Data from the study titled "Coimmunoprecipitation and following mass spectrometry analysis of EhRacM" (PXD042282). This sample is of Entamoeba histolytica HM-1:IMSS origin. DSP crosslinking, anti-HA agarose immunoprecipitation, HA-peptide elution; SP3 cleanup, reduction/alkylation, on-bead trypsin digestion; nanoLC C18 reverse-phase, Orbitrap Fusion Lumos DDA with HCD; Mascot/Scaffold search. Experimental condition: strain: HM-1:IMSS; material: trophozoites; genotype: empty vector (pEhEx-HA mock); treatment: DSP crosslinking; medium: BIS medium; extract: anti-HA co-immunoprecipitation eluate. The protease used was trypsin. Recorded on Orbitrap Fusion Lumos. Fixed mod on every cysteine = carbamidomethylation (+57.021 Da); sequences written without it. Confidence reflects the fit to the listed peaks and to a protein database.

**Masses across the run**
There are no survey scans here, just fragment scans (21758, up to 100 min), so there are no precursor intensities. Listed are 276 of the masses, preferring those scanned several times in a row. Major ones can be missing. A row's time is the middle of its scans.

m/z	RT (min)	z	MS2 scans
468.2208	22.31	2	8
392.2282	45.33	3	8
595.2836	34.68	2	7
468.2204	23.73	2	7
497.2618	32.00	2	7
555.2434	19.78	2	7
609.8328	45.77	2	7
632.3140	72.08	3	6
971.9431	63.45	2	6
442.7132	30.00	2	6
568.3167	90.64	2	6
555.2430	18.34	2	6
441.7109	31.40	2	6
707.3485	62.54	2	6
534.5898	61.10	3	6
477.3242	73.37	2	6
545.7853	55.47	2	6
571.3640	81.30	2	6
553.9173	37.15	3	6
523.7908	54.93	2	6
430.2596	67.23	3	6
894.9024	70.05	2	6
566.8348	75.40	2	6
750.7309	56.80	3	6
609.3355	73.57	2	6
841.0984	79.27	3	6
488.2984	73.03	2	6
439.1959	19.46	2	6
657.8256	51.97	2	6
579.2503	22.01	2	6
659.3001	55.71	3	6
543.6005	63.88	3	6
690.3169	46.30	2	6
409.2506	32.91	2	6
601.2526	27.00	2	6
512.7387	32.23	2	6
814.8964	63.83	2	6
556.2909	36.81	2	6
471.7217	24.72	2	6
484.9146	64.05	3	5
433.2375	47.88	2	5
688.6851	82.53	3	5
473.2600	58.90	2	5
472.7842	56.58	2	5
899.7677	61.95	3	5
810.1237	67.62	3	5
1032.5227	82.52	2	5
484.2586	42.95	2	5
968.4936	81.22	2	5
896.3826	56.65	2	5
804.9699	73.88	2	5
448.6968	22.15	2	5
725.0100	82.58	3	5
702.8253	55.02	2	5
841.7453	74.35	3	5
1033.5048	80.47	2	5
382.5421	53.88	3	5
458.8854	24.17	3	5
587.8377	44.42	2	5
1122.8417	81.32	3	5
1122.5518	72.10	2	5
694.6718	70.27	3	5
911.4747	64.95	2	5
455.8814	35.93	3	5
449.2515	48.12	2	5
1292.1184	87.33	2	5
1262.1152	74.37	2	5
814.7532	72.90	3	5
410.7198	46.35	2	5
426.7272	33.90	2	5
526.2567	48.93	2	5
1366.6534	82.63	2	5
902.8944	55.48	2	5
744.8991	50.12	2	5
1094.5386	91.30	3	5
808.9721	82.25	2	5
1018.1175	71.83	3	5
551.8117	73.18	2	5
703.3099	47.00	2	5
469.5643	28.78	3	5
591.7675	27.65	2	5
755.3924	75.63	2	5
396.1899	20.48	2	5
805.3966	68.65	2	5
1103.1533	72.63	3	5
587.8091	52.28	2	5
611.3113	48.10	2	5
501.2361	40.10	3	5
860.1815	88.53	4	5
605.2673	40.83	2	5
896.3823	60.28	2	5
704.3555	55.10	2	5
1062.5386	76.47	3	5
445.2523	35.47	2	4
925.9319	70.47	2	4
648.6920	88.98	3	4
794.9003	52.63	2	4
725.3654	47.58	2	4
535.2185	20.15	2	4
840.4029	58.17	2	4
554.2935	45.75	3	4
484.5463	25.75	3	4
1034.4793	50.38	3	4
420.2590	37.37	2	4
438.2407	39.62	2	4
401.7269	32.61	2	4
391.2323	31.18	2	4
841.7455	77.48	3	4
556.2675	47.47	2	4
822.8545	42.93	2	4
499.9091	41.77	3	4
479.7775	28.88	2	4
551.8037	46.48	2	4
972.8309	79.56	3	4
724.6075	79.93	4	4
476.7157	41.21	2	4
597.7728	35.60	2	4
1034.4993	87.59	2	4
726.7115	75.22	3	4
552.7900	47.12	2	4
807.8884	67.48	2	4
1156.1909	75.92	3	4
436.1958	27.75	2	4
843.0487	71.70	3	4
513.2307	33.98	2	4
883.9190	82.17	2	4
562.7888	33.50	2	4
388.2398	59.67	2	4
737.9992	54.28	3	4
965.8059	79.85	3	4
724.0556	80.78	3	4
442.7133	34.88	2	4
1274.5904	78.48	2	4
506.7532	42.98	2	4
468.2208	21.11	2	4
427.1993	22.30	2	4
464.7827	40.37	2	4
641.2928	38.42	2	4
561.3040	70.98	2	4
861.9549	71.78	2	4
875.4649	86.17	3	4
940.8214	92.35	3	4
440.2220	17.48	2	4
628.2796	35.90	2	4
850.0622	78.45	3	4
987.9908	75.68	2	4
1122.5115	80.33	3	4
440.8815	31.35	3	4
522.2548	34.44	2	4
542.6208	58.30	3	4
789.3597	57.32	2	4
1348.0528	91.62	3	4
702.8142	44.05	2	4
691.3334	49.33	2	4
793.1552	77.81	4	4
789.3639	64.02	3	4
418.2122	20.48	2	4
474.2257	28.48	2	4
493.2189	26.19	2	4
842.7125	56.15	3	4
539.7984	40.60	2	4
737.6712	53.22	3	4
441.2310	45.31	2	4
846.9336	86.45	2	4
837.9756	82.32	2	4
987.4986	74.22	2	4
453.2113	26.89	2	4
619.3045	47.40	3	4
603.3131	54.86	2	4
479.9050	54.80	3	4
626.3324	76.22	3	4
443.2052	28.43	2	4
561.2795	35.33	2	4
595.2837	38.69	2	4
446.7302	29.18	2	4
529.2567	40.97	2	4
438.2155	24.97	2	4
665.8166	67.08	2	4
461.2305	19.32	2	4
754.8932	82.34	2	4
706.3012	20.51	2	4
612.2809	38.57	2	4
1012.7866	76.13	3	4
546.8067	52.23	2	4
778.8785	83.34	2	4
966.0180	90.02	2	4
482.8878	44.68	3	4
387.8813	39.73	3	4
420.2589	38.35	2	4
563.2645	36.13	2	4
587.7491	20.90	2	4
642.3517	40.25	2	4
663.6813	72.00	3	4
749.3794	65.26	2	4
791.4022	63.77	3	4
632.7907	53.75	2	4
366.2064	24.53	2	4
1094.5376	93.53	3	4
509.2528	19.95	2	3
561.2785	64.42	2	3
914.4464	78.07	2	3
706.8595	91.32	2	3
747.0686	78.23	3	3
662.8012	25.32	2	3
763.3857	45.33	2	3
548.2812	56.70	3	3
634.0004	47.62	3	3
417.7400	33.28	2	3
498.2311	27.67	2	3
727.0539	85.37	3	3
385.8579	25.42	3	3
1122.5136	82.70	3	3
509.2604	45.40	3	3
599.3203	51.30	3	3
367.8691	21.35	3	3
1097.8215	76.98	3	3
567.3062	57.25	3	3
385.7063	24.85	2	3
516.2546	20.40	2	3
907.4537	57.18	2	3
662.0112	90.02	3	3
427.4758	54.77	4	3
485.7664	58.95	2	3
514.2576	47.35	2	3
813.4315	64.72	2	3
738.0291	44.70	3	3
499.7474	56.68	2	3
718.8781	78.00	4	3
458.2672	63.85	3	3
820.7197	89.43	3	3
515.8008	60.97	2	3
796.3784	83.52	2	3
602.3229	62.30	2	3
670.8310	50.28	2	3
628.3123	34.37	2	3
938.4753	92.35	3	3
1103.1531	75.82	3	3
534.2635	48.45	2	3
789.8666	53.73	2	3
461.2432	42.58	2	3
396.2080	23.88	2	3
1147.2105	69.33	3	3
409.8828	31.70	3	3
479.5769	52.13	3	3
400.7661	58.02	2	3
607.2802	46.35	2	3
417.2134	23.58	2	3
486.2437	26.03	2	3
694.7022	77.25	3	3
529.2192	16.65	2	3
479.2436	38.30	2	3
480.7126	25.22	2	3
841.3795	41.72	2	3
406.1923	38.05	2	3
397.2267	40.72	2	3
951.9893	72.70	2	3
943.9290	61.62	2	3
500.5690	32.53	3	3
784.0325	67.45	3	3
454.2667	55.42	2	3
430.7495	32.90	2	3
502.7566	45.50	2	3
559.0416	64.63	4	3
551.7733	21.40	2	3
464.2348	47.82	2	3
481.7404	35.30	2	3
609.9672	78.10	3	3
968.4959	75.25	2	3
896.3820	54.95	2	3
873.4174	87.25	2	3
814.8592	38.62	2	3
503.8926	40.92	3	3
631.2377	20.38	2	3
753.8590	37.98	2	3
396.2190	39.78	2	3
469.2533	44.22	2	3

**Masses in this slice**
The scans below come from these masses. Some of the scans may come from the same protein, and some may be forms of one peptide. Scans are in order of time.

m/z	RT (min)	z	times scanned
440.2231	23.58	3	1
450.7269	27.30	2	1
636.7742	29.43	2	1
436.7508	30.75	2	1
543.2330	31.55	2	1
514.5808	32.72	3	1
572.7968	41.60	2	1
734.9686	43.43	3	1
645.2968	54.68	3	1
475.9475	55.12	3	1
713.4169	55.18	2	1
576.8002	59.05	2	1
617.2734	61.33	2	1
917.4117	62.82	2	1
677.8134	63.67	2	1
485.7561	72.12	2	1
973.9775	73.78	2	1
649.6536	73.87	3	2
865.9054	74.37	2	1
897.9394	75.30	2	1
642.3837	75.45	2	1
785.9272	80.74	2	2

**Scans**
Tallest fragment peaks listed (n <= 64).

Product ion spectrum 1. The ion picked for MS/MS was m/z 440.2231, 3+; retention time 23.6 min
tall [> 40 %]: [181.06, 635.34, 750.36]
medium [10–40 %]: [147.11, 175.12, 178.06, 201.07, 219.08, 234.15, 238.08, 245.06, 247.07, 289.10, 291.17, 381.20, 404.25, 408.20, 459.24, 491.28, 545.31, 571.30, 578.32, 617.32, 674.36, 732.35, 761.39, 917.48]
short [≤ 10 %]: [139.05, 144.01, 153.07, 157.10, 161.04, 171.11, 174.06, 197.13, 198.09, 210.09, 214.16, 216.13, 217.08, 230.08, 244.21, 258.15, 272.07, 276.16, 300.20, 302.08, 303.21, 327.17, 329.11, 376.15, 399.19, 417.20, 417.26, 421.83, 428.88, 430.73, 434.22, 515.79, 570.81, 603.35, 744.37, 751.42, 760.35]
Sequence: CQIGVSEQNKR
Match confidence: 99%
Next best: none close
From: F-actin-capping protein subunit beta (EHI_005020, C4M096)
Peaks accounted for:
ion	m/z
y1	175.12
b2-17	272.07
b2	289.10
y2	303.21
y6^2+	381.20
y3	417.26
y7^2+	430.73
prec-18^3+	434.22
y8^2+	459.24
y9^2+	515.79
y4	545.31
y10-18^2+	570.81
y10-17^2+	571.30
y5	674.36
y6-17	744.37
y6	761.39
y8	917.48

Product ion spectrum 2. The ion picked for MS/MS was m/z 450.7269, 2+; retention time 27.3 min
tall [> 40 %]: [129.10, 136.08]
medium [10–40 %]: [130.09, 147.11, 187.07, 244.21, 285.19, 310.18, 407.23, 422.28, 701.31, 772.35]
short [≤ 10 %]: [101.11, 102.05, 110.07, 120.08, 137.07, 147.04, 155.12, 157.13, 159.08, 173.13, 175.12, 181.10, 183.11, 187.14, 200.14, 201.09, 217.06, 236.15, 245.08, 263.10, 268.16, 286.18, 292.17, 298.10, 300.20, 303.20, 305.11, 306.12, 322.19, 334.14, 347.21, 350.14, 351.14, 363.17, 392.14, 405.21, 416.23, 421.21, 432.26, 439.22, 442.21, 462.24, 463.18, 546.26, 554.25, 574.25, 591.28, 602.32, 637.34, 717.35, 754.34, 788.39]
Sequence: KAFDEYK
Match confidence: 99%
Next best: none close
From: nucleoside-diphosphate kinase (EHI_104360, C4LZ47)
Peaks accounted for:
ion	m/z
a1	101.11
Imm-E	102.05
Imm-F	120.08
y1-18	129.10
y1-17	130.09
Imm-Y	136.08
y1	147.11
b2-17	183.11
b2	200.14
int DE	245.08
int FD	263.10
y2-18	292.17
y2	310.18
int AFD	334.14
b3	347.21
int FDE	392.14
y3-18	421.21
y3	439.22
prec-17^2+	442.21
b4	462.24
int AFDE	463.18
y4	554.25
b5-17	574.25
b5	591.28
y5	701.31
b6	754.34
y6	772.35

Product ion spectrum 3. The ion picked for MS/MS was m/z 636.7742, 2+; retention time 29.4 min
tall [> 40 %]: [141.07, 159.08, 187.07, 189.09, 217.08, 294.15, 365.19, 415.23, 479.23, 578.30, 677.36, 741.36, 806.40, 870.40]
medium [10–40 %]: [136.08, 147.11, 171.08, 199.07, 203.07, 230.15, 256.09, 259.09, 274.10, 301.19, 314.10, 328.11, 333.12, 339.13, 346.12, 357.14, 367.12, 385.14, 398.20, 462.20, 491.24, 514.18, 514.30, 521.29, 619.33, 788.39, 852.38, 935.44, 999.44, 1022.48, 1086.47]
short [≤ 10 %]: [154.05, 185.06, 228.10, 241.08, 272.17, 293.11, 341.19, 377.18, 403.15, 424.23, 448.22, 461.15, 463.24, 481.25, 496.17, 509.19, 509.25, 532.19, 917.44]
Sequence: ADSEEYVNAM(+15.99)K
Match confidence: 99%
Next best: none close
From: nucleoside-diphosphate kinase (EHI_104360, C4LZ47)
Peaks accounted for:
ion	m/z
Imm-Y	136.08
y1	147.11
a2	159.08
int DS-18	185.06
b2	187.07
int SE-28	189.09
int SE-18	199.07
int DS	203.07
int SE	217.08
y2-64	230.15
int EE-18	241.08
b3-18	256.09
int EE	259.09
b3	274.10
int EY	293.11
y2	294.15
y3-64	301.19
int SEE-18	328.11
int NAM(+15.99)	333.12
int SEE	346.12
y3	365.19
int YVN	377.18
b4-18	385.14
b4	403.15
y4-64	415.23
int YVNA	448.22
int DSEE	461.15
y4-17	462.20
y4	479.23
int SEEY	509.19
b5-18	514.18
y5-64	514.30
b5	532.19
y5	578.30
y6-64	677.36
y6	741.36
y7-64	806.40
y7-18	852.38
y7	870.40
y8-64	935.44
y8	999.44
y9-64	1022.48
y9	1086.47

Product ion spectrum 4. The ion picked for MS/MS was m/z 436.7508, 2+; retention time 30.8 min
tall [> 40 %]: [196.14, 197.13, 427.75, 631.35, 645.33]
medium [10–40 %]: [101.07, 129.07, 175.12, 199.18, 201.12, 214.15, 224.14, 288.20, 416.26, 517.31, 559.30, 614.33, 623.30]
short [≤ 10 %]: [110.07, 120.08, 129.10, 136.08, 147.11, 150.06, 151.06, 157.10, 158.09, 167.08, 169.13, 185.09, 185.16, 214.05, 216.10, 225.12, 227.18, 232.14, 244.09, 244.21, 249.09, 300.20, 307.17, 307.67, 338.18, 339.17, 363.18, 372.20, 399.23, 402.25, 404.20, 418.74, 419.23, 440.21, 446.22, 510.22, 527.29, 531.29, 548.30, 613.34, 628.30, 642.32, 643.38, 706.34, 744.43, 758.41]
Sequence: QINTQLR
Match confidence: 99%
Next best: none close
From: F-actin-capping protein subunit beta (EHI_005020, C4M096)
Peaks accounted for:
ion	m/z
a1	101.07
y1-17	158.09
y1	175.12
a2	214.15
int NT	216.10
b2-18	224.14
b2-17	225.12
y2	288.20
y5-18^2+	307.17
y5-17^2+	307.67
b3-18	338.18
b3-17	339.17
y3-17	399.23
y3	416.26
prec-18^2+	427.75
b4-17	440.21
y4	517.31
y5-18	613.34
y5-17	614.33
y5	631.35
y6	744.43
Another precursor seems to contribute: LINEVQR/2 at m/z 436.25, with b2 227.18, y3 402.25, y4 531.29, y5 645.33, y6 758.41

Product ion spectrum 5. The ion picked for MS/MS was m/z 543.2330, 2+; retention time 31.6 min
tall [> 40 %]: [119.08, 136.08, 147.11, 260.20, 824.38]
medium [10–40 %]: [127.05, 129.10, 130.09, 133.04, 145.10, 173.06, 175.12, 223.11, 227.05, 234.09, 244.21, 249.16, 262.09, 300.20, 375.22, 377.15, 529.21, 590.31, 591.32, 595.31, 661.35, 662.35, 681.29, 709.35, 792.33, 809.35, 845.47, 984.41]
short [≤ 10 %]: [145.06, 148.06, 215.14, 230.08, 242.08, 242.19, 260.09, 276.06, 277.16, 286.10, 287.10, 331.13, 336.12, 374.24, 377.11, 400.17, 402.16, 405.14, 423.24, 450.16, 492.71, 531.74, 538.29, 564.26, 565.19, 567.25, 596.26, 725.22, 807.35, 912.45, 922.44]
Sequence: TCDNGYDLK
Match confidence: 99%
Next best: none close
From: CXXC-rich protein (EHI_005960, C4M2N1)
Peaks accounted for:
ion	m/z
y1-18	129.10
y1-17	130.09
Imm-C(cam)	133.04
Imm-Y	136.08
y1	147.11
a2	234.09
y2-18	242.19
y2	260.20
b2	262.09
int DNG	287.10
int GYD	336.12
y3	375.22
b3	377.11
int DNGY	450.16
y8^2+	492.71
y4	538.29
y5	595.31
y6	709.35
y7-17	807.35
y7	824.38
y8	984.41
Another precursor seems to contribute: GDSYATDNIK/2 at m/z 542.25, with b2 173.06, b3 260.09, y3 374.24, y5 590.31, y6 661.35

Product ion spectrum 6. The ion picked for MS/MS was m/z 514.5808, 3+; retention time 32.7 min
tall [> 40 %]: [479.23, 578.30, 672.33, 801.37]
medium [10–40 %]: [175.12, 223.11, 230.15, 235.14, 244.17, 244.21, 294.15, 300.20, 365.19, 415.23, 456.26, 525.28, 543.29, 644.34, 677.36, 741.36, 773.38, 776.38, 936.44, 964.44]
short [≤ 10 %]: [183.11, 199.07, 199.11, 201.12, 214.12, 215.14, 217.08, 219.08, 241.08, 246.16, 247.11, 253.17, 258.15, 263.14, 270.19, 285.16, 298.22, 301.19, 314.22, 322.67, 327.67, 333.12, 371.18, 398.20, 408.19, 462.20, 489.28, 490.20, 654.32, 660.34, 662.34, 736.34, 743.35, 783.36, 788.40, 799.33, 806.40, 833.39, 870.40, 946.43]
Against scan 3, the neutral mass is about 269.19 Da heavier. The peaks in common include scan 3's y2, y3, y4, y5, y6 and y7. Moved by the same mass: scan 3's b2 to 456.26 (b4 here), b3 to 543.29 (b5 here), b4 to 672.33 (b6 here), b5 to 801.37 (b7 here).
Sequence: IRADSEEYVNAM(+15.99)K
Match confidence: 99%
Next best: none close
From: nucleoside-diphosphate kinase (EHI_104360, C4LZ47)
Peaks accounted for:
ion	m/z
int SE-18	199.07
int VN	214.12
int SE	217.08
int AM(+15.99)	219.08
y2-64	230.15
b2-17	253.17
b5-18^2+	263.14
b2	270.19
int VNA	285.16
y2	294.15
y3-64	301.19
b6-18^2+	327.67
int NAM(+15.99)	333.12
y3	365.19
y6^2+	371.18
y4-64	415.23
b4	456.26
y4-17	462.20
y4	479.23
b5-18	525.28
b5	543.29
y5	578.30
a6	644.34
b6-18	654.32
b6	672.33
y6-64	677.36
y6	741.36
a7	773.38
b7-18	783.36
b7	801.37
y7-64	806.40
y7	870.40
a8	936.44
b8-18	946.43
b8	964.44

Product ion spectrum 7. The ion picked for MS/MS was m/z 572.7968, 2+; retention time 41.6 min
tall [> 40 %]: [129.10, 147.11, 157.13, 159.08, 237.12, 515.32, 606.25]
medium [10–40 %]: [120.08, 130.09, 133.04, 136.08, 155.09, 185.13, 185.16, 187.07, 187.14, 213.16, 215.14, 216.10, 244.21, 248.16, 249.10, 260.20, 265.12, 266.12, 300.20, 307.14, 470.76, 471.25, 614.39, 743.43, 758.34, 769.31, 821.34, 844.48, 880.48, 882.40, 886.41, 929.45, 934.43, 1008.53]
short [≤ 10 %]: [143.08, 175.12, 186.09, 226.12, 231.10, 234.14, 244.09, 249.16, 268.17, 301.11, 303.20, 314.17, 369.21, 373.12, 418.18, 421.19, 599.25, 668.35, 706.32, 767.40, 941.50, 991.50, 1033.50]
Sequence: DANTEVPGITK
Match confidence: 99%
Next best: none close
From: CXXC-rich protein (EHI_005960, C4M2N1)
Peaks accounted for:
ion	m/z
y1-18	129.10
y1-17	130.09
y1	147.11
a2	159.08
b2	187.07
y2	248.16
y5-18^2+	249.16
int PGI	268.17
b3	301.11
int PGIT	369.21
y9-18^2+	470.76
y9-17^2+	471.25
y5	515.32
y6	614.39
y7	743.43
y8	844.48
y9-17	941.50
Another precursor seems to contribute: IVLDCQDGVK/2 at m/z 573.80, with b2 213.16, y3 303.20, y6 706.32, y7 821.34, y8 934.43, y9 1033.50

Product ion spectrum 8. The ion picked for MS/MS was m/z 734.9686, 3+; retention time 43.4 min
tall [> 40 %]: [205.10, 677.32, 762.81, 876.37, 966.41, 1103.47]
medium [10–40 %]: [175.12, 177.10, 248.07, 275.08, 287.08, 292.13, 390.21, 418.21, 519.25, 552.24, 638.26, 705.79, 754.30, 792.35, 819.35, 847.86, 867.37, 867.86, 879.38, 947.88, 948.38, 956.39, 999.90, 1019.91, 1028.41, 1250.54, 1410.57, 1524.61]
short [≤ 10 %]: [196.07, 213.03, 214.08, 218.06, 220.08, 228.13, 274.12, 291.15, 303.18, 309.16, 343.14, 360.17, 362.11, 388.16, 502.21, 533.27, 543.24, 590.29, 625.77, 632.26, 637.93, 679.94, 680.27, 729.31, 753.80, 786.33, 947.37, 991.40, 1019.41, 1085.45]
Sequence: FGSCGGINCFHSSDSAESGAR
Match confidence: 99%
Next best: none close
From: nucleoside-diphosphate kinase (EHI_104360, C4LZ47)
Peaks accounted for:
ion	m/z
y1	175.12
a2	177.10
b2	205.10
int CG	218.06
int SC-28	220.08
int IN	228.13
int SC	248.07
b3-18	274.12
int NC	275.08
b3	292.13
y3	303.18
int GSCG	362.11
y8-17^2+	388.16
y4	390.21
y5	519.25
y11-18^2+	543.24
y11^2+	552.24
y6	590.29
y12^2+	625.77
y18^3+	637.93
y18^3+ isotope	638.26
y7	677.32
y13^2+	705.79
y14-18^2+	753.80
y14-17^2+	754.30
y14^2+	762.81
y8	792.35
y15^2+	819.35
y16^2+	847.86
y17-18^2+	867.37
y17-17^2+	867.86
y17^2+	876.37
y9	879.38
y18-18^2+	947.37
y18-17^2+	947.88
y18-17^2+ isotope	948.38
y18^2+	956.39
y10	966.41
y19-17^2+	991.40
y19^2+	999.90
y20-18^2+	1019.41
y20-17^2+	1019.91
y20^2+	1028.41
y11-18	1085.45
y11	1103.47
y12	1250.54
y13	1410.57
y14	1524.61

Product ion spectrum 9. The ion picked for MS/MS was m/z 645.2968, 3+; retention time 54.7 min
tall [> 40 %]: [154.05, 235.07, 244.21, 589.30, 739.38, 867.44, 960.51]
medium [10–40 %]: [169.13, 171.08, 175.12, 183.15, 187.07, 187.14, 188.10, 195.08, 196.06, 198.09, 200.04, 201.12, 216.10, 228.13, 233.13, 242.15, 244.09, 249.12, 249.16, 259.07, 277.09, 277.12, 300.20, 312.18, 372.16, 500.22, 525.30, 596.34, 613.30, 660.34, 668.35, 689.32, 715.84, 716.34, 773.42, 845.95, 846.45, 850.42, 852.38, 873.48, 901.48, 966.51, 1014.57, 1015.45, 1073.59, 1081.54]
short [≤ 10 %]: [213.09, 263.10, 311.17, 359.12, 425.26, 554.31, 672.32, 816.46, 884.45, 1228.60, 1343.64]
Sequence: SM(+15.99)LNEDFDVQANELHR
Match confidence: 99%
Next best: none close
From: Translation initiation factor eIF2B subunit beta (EHI_019170, C4M8A4)
Peaks accounted for:
ion	m/z
b2-64	171.08
y1	175.12
b2	235.07
y2	312.18
int NED	359.12
y3	425.26
y4	554.31
y5	668.35
y11^2+	672.32
y6	739.38
y14^2+	850.42
y7	867.44
y8	966.51
y9	1081.54
y10	1228.60
y11	1343.64
Another precursor seems to contribute: EM(+15.99)IQLAPPTM(+15.99)K/2 at m/z 645.83, with b2 277.09, y5 589.30, y6 660.34, y7 773.42, y8 901.48, y9 1014.57

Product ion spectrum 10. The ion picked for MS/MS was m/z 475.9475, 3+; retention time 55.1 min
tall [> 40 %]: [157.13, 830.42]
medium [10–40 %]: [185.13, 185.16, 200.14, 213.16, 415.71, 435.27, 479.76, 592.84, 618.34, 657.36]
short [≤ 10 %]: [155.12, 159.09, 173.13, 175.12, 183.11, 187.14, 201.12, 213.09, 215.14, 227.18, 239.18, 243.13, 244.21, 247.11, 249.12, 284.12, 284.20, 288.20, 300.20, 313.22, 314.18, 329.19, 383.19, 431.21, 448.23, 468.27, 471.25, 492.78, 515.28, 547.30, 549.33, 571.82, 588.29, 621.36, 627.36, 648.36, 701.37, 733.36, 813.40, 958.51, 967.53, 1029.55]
Sequence: ALVLAKPDAVCIR
Match confidence: 99%
Next best: none close
From: nucleoside-diphosphate kinase (EHI_104360, C4LZ47)
Peaks accounted for:
ion	m/z
a2	157.13
y1	175.12
b2	185.13
int LV-28	185.16
int AK	200.14
int PD	213.09
int LV	213.16
int PDA	284.12
b3	284.20
y2	288.20
int LAK	313.22
int PDAV	383.19
y7^2+	415.71
y3-17	431.21
y3	448.23
y8-17^2+	471.25
y8^2+	479.76
y9^2+	515.28
y4	547.30
y10^2+	571.82
y5	618.34
y11^2+	621.36
y6	733.36
y7-17	813.40
y7	830.42
y8	958.51
y9	1029.55

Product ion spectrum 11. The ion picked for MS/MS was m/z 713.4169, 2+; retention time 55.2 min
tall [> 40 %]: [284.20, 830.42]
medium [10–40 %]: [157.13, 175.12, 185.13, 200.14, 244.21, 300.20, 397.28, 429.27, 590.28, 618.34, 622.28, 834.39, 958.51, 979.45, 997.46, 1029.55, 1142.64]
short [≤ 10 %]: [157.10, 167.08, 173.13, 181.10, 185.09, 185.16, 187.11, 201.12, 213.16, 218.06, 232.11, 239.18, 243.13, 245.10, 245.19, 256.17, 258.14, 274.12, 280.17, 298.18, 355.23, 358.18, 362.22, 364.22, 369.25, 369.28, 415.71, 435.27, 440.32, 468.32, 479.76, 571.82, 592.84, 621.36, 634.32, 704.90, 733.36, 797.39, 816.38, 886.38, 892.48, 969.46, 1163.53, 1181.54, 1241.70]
The same neutral mass as scan 10, in a different charge state and at about the same time. The peaks in common include that scan's y6, y7, y7^2+, y8, y8^2+, y9, y10^2+ and y11^2+.
Sequence: ALVLAKPDAVCIR
Match confidence: 99%
Next best: none close
From: nucleoside-diphosphate kinase (EHI_104360, C4LZ47)
Peaks accounted for:
ion	m/z
a2	157.13
y1	175.12
b2	185.13
int LV-28	185.16
int AK	200.14
int LV	213.16
int CI	274.12
b3	284.20
y6-18^2+	358.18
b4	397.28
y7^2+	415.71
a5	440.32
b5	468.32
y8^2+	479.76
y10^2+	571.82
y5	618.34
y11^2+	621.36
prec-17^2+	704.90
y6	733.36
y7	830.42
y8	958.51
y9	1029.55
y10	1142.64
y11	1241.70

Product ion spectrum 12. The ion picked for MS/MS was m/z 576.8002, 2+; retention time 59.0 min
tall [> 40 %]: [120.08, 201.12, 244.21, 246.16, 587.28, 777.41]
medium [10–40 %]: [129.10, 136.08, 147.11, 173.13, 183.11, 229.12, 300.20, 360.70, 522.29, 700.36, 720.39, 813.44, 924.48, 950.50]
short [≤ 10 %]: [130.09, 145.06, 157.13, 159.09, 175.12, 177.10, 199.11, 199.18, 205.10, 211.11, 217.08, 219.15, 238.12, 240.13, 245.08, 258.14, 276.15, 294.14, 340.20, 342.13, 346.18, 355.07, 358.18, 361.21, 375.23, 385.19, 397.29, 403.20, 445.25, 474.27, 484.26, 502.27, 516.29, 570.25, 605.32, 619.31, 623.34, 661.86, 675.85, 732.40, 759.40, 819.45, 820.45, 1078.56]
Sequence: EVFGPTFVEK
Match confidence: 99%
Next best: none close
From: nucleoside-diphosphate kinase (EHI_104360, C4LZ47)
Peaks accounted for:
ion	m/z
Imm-F	120.08
y1-18	129.10
y1-17	130.09
y1	147.11
int FG-28	177.10
int PT	199.11
a2	201.12
int FG	205.10
b2-18	211.11
b2	229.12
y2-18	258.14
y2	276.15
int PTF	346.18
b3-18	358.18
y6^2+	360.70
y3	375.23
int FGPT	403.20
int PTFV	445.25
y4	522.29
y5	623.34
y6	720.39
y7-18	759.40
y7	777.41
y8	924.48

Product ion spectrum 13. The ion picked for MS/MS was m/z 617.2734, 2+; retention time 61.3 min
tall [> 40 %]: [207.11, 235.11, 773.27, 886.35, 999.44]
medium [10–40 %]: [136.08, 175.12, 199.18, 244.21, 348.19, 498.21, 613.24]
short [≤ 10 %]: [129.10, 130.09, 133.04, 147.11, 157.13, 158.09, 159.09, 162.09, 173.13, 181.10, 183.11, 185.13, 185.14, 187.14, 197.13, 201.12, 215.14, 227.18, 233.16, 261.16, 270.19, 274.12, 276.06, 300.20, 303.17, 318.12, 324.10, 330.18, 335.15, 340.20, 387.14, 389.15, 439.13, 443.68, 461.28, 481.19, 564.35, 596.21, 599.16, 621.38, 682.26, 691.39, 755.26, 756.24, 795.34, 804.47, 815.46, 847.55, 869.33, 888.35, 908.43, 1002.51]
Sequence: SFLICDYCR
Match confidence: 99%
Next best: none close
From: F-actin-capping protein subunit beta (EHI_005020, C4M096)
Peaks accounted for:
ion	m/z
Imm-C(cam)	133.04
Imm-Y	136.08
y1-17	158.09
y1	175.12
int LI-28	199.18
a2	207.11
int LI	227.18
int FL-28	233.16
b2	235.11
int FL	261.16
int IC	274.12
int CD	276.06
y2-17	318.12
int YC	324.10
b3-18	330.18
y2	335.15
b3	348.19
y5^2+	387.14
int ICD	389.15
int CDY	439.13
y6^2+	443.68
b4	461.28
y3-17	481.19
y3	498.21
y4-17	596.21
int CDYC	599.16
y4	613.24
y5-18	755.26
y5-17	756.24
y5	773.27
y6-17	869.33
y6	886.35
y7	999.44

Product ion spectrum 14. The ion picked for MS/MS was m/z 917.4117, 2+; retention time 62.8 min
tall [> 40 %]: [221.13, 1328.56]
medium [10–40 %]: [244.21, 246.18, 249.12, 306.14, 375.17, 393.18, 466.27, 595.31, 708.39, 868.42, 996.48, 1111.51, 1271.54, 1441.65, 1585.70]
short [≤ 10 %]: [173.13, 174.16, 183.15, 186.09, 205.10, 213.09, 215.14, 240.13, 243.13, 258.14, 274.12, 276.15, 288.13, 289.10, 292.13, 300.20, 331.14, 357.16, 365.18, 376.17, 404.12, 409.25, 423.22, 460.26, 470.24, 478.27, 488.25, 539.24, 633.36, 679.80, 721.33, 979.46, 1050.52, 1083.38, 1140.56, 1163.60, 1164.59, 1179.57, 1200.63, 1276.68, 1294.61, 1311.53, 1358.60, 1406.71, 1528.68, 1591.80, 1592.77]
Sequence: TFGSIGCDQCIEGYVK
Match confidence: 99%
Next best: none close
From: CXXC-rich protein (EHI_005960, C4M2N1)
Peaks accounted for:
ion	m/z
int FG	205.10
int IE-28	215.14
a2	221.13
int GSI-18	240.13
int IE	243.13
y2	246.18
b2	249.12
int GSI	258.14
int FGS-18	274.12
b3-18	288.13
int QC	289.10
int FGS	292.13
b3	306.14
int IGC	331.14
a4	365.18
b4-18	375.17
b4	393.18
int CDQ	404.12
y3	409.25
y4	466.27
b5-18	488.25
y5	595.31
y6	708.39
y12^2+	721.33
y7	868.42
y8-17	979.46
y8	996.48
y9	1111.51
y10	1271.54
y11-17	1311.53
y11	1328.56
y12	1441.65
y13	1528.68
y14	1585.70

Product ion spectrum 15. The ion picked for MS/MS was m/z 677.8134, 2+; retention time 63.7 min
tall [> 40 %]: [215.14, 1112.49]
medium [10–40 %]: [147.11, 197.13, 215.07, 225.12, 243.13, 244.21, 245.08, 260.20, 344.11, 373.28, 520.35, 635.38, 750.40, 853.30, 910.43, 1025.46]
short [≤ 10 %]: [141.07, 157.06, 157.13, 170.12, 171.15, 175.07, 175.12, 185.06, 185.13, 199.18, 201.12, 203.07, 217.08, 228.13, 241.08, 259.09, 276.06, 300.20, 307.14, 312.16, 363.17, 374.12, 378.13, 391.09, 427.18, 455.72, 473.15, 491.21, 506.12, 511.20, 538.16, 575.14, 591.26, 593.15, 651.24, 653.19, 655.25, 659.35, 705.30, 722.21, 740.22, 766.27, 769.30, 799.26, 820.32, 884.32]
Sequence: ELSDCDDFLIK
Match confidence: 99%
Next best: none close
From: nucleoside-diphosphate kinase (EHI_104360, C4LZ47)
Peaks accounted for:
ion	m/z
y1	147.11
int SD-28	175.07
int SD-18	185.06
int LS	201.12
int SD	203.07
a2	215.14
b2-18	225.12
b2	243.13
y2	260.20
int DC	276.06
b3-18	312.16
y3	373.28
int DDF	378.13
int DCD	391.09
b4-18	427.18
y7^2+	455.72
int DDFL	491.21
int DCDD	506.12
y4	520.35
int CDDF	538.16
y5	635.38
y6	750.40
y7	910.43
y8	1025.46
y9	1112.49

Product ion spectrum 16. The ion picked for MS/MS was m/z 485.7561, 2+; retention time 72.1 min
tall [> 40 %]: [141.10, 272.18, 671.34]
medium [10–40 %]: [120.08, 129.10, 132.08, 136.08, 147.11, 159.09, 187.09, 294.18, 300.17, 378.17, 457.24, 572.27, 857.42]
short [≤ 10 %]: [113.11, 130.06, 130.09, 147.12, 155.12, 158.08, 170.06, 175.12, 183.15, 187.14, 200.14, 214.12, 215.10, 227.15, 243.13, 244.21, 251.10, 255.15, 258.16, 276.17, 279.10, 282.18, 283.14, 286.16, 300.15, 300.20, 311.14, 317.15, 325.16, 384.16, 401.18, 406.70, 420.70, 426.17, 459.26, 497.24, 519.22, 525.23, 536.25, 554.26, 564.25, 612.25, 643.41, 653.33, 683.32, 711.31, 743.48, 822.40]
Sequence: LWVDYFK
Match confidence: 99%
Next best: none close
From: nucleoside-diphosphate kinase (EHI_104360, C4LZ47)
Peaks accounted for:
ion	m/z
Imm-F	120.08
y1-18	129.10
y1-17	130.09
Imm-Y	136.08
y1	147.11
Imm-W	159.09
int VD	215.10
int DY-28	251.10
int WV-28	258.16
a2	272.18
y2-18	276.17
int DY	279.10
int YF-28	283.14
int WV	286.16
y2	294.18
b2	300.17
int YF	311.14
int VDY	378.17
int WVD	401.18
y6-17^2+	420.70
int DYF	426.17
y3	457.24
int VDYF	525.23
y4-18	554.26
int WVDY	564.25
y4	572.27
y5-18	653.33
y5	671.34
y6	857.42

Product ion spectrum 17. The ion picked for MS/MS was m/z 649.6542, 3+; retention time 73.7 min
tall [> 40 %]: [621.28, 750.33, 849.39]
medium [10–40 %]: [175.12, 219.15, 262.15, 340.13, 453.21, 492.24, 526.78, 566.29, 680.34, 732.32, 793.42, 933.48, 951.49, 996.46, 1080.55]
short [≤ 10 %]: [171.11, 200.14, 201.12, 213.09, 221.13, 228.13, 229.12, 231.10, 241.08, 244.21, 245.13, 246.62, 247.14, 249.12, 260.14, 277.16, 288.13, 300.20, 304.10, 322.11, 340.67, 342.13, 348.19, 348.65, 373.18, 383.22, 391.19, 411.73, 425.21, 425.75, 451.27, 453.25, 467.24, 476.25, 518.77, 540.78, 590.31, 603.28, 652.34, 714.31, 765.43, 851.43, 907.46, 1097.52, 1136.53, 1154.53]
Sequence: DSHIINIGTFVEETESR
Match confidence: 99%
Next best: none close
From: F-actin-capping protein subunit beta (EHI_005020, C4M096)
Peaks accounted for:
ion	m/z
int IG	171.11
y1	175.12
int IN-28	200.14
int VE-28	201.12
int ET-18	213.09
int FV-28	219.15
int TF-28	221.13
int IN	228.13
int VE	229.12
int ET	231.10
y2-17	245.13
y4^2+	246.62
int FV	247.14
int TF	249.12
y2	262.15
b3-18	322.11
b3	340.13
b6^2+	340.67
int TFV	348.19
y3-18	373.18
y3	391.19
a4	425.21
int SHII	451.27
b4	453.21
b9-18^2+	467.24
b9^2+	476.25
y4	492.24
b10-18^2+	540.78
b5	566.29
b11-18^2+	590.31
y5-18	603.28
y5	621.28
a6	652.34
b6	680.34
y6-18	732.32
y6	750.33
a7	765.43
b7	793.42
y7	849.39
y16-18^2+	907.46
b9-18	933.48
b9	951.49
y8	996.46
b10-18	1080.55
y9	1097.52
y10-18	1136.53
y10	1154.53

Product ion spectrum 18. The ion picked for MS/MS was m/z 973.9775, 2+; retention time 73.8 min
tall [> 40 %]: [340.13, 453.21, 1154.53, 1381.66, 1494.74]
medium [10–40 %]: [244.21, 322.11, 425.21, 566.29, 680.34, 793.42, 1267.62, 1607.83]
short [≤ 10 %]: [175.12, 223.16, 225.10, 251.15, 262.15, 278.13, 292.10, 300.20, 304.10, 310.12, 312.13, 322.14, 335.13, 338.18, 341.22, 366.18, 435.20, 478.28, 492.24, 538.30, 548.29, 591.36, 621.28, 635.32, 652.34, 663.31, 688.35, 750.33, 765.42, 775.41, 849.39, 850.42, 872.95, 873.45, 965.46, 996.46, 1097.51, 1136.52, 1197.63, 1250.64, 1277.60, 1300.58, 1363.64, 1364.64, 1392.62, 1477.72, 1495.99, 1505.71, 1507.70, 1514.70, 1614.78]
Same neutral mass as scan 17, at another charge and at about the same time. Recurring here: that scan's y2, y4, y5, y6, y7, y8, y9 and y10.
Sequence: DSHIINIGTFVEETESR
Match confidence: 99%
Next best: none close
From: F-actin-capping protein subunit beta (EHI_005020, C4M096)
Peaks accounted for:
ion	m/z
y1	175.12
int HI-28	223.16
int SH	225.10
int HI	251.15
y2	262.15
a3	312.13
b3-18	322.11
int SHI	338.18
b3	340.13
int IIN	341.22
a4	425.21
b4-18	435.20
b4	453.21
int HIIN	478.28
y4	492.24
a5	538.30
b5-18	548.29
b5	566.29
y5	621.28
a6	652.34
b6-17	663.31
b6	680.34
y6	750.33
a7	765.42
b7-18	775.41
b7	793.42
y7	849.39
y15^2+	872.95
y15^2+ isotope	873.45
prec-17^2+	965.46
y8	996.46
y9	1097.51
y10-18	1136.52
y10	1154.53
b11	1197.63
y11	1267.62
y12-18	1363.64
y12-17	1364.64
y12	1381.66
y13-17	1477.72
y13	1494.74
y14	1607.83

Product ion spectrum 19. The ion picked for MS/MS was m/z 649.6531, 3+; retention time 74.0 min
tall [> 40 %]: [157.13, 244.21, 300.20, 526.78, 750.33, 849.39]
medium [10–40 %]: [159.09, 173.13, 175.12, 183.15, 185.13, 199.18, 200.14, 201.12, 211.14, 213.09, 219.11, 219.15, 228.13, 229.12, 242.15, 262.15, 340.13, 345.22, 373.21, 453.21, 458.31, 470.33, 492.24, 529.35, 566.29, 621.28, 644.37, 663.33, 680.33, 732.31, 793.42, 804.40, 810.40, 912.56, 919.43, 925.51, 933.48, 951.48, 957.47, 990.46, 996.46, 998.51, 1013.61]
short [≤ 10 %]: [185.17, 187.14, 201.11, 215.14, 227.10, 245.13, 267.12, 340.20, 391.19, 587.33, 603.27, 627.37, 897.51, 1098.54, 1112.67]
The same neutral mass as scan 18, at another charge and at about the same time. Recurring here: that scan's b7, y1, y2, y4, y5, y6, y7 and y8.
Sequence: DSHIINIGTFVEETESR
Match confidence: 99%
Next best: none close
From: F-actin-capping protein subunit beta (EHI_005020, C4M096)
Peaks accounted for:
ion	m/z
y1	175.12
y2-17	245.13
y2	262.15
b3	340.13
y3	391.19
b4	453.21
y4	492.24
b5	566.29
y5-18	603.27
y5	621.28
b6	680.33
y6-18	732.31
y6	750.33
b7	793.42
y7	849.39
b9-18	933.48
b9	951.48
y8	996.46

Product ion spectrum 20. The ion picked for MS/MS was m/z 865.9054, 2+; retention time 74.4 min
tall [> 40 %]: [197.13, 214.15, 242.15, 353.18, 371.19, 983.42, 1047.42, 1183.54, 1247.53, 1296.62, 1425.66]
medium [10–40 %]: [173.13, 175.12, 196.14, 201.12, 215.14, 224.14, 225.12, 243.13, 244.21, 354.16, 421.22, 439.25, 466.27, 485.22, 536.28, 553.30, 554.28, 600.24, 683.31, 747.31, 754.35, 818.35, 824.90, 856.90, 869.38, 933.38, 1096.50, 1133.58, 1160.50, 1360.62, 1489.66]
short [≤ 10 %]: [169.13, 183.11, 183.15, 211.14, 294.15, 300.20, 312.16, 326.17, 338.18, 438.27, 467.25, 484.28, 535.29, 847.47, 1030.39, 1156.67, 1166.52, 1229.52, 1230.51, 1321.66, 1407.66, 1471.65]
Sequence: QLEISLNDAFDM(+15.99)YR
Match confidence: 99%
Next best: none close
From: F-actin-capping protein subunit beta (EHI_005020, C4M096)
Peaks accounted for:
ion	m/z
int IS-28	173.13
y1	175.12
int IS-18	183.11
int IS	201.12
a2	214.15
int LE-28	215.14
b2-18	224.14
b2-17	225.12
b2	242.15
int LE	243.13
y2	338.18
b3-18	353.18
b3-17	354.16
b3	371.19
y3-64	421.22
b4-18	466.27
b4-17	467.25
b4	484.28
y3	485.22
b5-18	553.30
b5-17	554.28
y4	600.24
y5-64	683.31
y5	747.31
y6-64	754.35
y6	818.35
prec-18^2+	856.90
y7-64	869.38
y7	933.38
y8-64	983.42
y8-17	1030.39
y8	1047.42
y9-64	1096.50
y9	1160.50
y10-64	1183.54
y10-18	1229.52
y10-17	1230.51
y10	1247.53
y11-64	1296.62
y11	1360.62
y12-64	1425.66
y12-18	1471.65
y12	1489.66

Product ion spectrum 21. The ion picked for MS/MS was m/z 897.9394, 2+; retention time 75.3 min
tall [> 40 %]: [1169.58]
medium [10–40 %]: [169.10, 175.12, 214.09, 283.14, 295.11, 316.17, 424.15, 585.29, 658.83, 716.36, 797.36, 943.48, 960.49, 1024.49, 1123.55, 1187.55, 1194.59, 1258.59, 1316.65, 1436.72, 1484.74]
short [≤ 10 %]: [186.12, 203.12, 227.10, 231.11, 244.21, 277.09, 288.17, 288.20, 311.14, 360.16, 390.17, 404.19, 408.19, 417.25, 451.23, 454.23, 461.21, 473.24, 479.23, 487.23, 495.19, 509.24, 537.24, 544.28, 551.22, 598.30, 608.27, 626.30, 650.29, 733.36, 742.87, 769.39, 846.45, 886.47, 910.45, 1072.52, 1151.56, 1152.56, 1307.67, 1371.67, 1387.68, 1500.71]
Sequence: YFPAFPEGGLPSDELR
Match confidence: 99%
Next best: none close
From: F-actin-capping protein subunit beta (EHI_005020, C4M096)
Peaks accounted for:
ion	m/z
y1	175.12
a2	283.14
y2	288.20
b2	311.14
int FPA	316.17
b3	408.19
y3	417.25
a4	451.23
int PEGGL	454.23
b4	479.23
y11^2+	585.29
a5	598.30
b5	626.30
y12^2+	658.83
y6	716.36
y14^2+	742.87
y8	886.47
y9	943.48
y10	1072.52
y11-18	1151.56
y11-17	1152.56
y11	1169.58
y12	1316.65
y13	1387.68
y14	1484.74
Another precursor seems to contribute: FM(+15.99)ELAYNLFVM(+15.99)NDR/2 at m/z 897.91, with b2 295.11, y3 404.19, b3 424.15, b4 537.24, y4 551.22, b5 608.27, y5 650.29, y6 797.36, y7 910.45, y8 1024.49, y9 1187.55, y10 1258.59, y11 1371.67, y12 1500.71

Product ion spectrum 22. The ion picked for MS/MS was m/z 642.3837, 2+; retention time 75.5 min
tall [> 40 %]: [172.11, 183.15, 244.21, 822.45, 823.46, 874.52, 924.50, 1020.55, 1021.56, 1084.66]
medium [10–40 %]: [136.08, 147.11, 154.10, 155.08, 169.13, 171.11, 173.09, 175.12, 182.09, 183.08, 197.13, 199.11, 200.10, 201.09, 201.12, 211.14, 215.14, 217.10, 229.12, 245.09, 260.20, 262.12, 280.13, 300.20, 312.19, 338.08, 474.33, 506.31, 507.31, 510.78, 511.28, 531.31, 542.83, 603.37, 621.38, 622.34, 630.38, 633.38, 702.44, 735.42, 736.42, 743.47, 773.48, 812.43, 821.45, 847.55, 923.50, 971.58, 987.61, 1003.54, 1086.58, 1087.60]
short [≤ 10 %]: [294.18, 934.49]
Sequence: QAPITAVETLLK
Match confidence: 99%
Next best: none close
From: nucleoside-diphosphate kinase (EHI_104360, C4LZ47)
Peaks accounted for:
ion	m/z
y1	147.11
a2	172.11
b2-18	182.09
b2-17	183.08
b2	200.10
y2	260.20
b3-17	280.13
int PIT-18	294.18
int PIT	312.19
y4	474.33
b5	511.28
y10^2+	542.83
y5	603.37
prec-18^2+	633.38
y6	702.44
y7	773.48
y8	874.52
y9	987.61
y10	1084.66

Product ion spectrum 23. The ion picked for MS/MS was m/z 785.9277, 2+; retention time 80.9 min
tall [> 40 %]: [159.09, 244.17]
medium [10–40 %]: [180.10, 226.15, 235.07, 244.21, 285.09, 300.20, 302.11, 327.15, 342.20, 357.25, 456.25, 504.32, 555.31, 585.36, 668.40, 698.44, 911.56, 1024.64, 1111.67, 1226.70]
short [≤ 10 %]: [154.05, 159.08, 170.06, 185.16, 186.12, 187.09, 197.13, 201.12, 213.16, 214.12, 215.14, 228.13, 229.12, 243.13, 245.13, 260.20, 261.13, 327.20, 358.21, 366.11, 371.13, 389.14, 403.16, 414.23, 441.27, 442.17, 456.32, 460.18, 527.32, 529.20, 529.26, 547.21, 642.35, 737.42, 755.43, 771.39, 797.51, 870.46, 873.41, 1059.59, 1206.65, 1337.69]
Sequence: GTWDSINVIEVIPK
Match confidence: 99%
Next best: none close
From: F-actin-capping protein subunit beta (EHI_005020, C4M096)
Peaks accounted for:
ion	m/z
b2	159.08
Imm-W	159.09
int VI-28	185.16
int NV-28	186.12
int SI	201.12
int VI	213.16
int NV	214.12
int IE-28	215.14
y2-18	226.15
int IN	228.13
int EV	229.12
int IE	243.13
y2	244.17
int WD	302.11
b3-18	327.15
int INV	327.20
int VIE	342.20
y3	357.25
int WDS-18	371.13
int WDS	389.14
int TWD	403.16
int SINV	414.23
int VIEV	441.27
b4-18	442.17
int NVIE	456.25
y4	456.32
b4	460.18
b5-18	529.20
b5	547.21
y5	585.36
y6	698.44
y7	797.51
b8	873.41
y8	911.56
y9	1024.64
y10	1111.67
y11	1226.70

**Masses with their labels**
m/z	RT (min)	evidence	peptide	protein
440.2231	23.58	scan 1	CQIGVSEQNKR	F-actin-capping protein subunit beta (C4M096)
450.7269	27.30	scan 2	KAFDEYK	nucleoside-diphosphate kinase (C4LZ47)
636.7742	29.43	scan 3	ADSEEYVNAM(+15.99)K	nucleoside-diphosphate kinase (C4LZ47)
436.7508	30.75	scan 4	QINTQLR	F-actin-capping protein subunit beta (C4M096)
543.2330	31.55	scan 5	TCDNGYDLK	CXXC-rich protein (C4M2N1)
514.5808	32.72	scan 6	IRADSEEYVNAM(+15.99)K	nucleoside-diphosphate kinase (C4LZ47)
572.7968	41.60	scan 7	DANTEVPGITK	CXXC-rich protein (C4M2N1)
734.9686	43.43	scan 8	FGSCGGINCFHSSDSAESGAR	nucleoside-diphosphate kinase (C4LZ47)
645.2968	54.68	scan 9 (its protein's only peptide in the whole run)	SM(+15.99)LNEDFDVQANELHR	Translation initiation factor eIF2B subunit beta (C4M8A4) (rests on one peptide)
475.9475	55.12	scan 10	ALVLAKPDAVCIR	nucleoside-diphosphate kinase (C4LZ47)
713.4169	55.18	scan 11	ALVLAKPDAVCIR	nucleoside-diphosphate kinase (C4LZ47)
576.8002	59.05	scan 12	EVFGPTFVEK	nucleoside-diphosphate kinase (C4LZ47)
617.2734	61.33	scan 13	SFLICDYCR	F-actin-capping protein subunit beta (C4M096)
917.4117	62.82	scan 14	TFGSIGCDQCIEGYVK	CXXC-rich protein (C4M2N1)
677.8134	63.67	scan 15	ELSDCDDFLIK	nucleoside-diphosphate kinase (C4LZ47)
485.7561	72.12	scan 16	LWVDYFK	nucleoside-diphosphate kinase (C4LZ47)
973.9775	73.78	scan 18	DSHIINIGTFVEETESR	F-actin-capping protein subunit beta (C4M096)
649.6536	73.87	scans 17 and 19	DSHIINIGTFVEETESR	F-actin-capping protein subunit beta (C4M096)
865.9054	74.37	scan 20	QLEISLNDAFDM(+15.99)YR	F-actin-capping protein subunit beta (C4M096)
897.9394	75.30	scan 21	YFPAFPEGGLPSDELR	F-actin-capping protein subunit beta (C4M096)
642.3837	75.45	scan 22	QAPITAVETLLK	nucleoside-diphosphate kinase (C4LZ47)
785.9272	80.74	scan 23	GTWDSINVIEVIPK	F-actin-capping protein subunit beta (C4M096)

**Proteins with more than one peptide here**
- Scans 1, 4, 13, 17, 18, 19, 20, 21 and 23: 7 peptides of F-actin-capping protein subunit beta (EHI_005020, C4M096). These scans cover residues 59-67, 80-109, 150-163, 210-226, 248-258 and 264-270 of its 276 residues.
- Scans 2, 3, 6, 8, 10, 11, 12, 15, 16 and 22: 9 peptides of nucleoside-diphosphate kinase (EHI_104360, C4LZ47). These scans cover residues 6-30, 92-101, 112-132, 136-142, 152-158 and 179-202 of its 211 residues.
- Scans 5, 7 and 14: 3 peptides of CXXC-rich protein (EHI_005960, C4M2N1). These scans cover residues 59-74 and 100-119 of its 139 residues.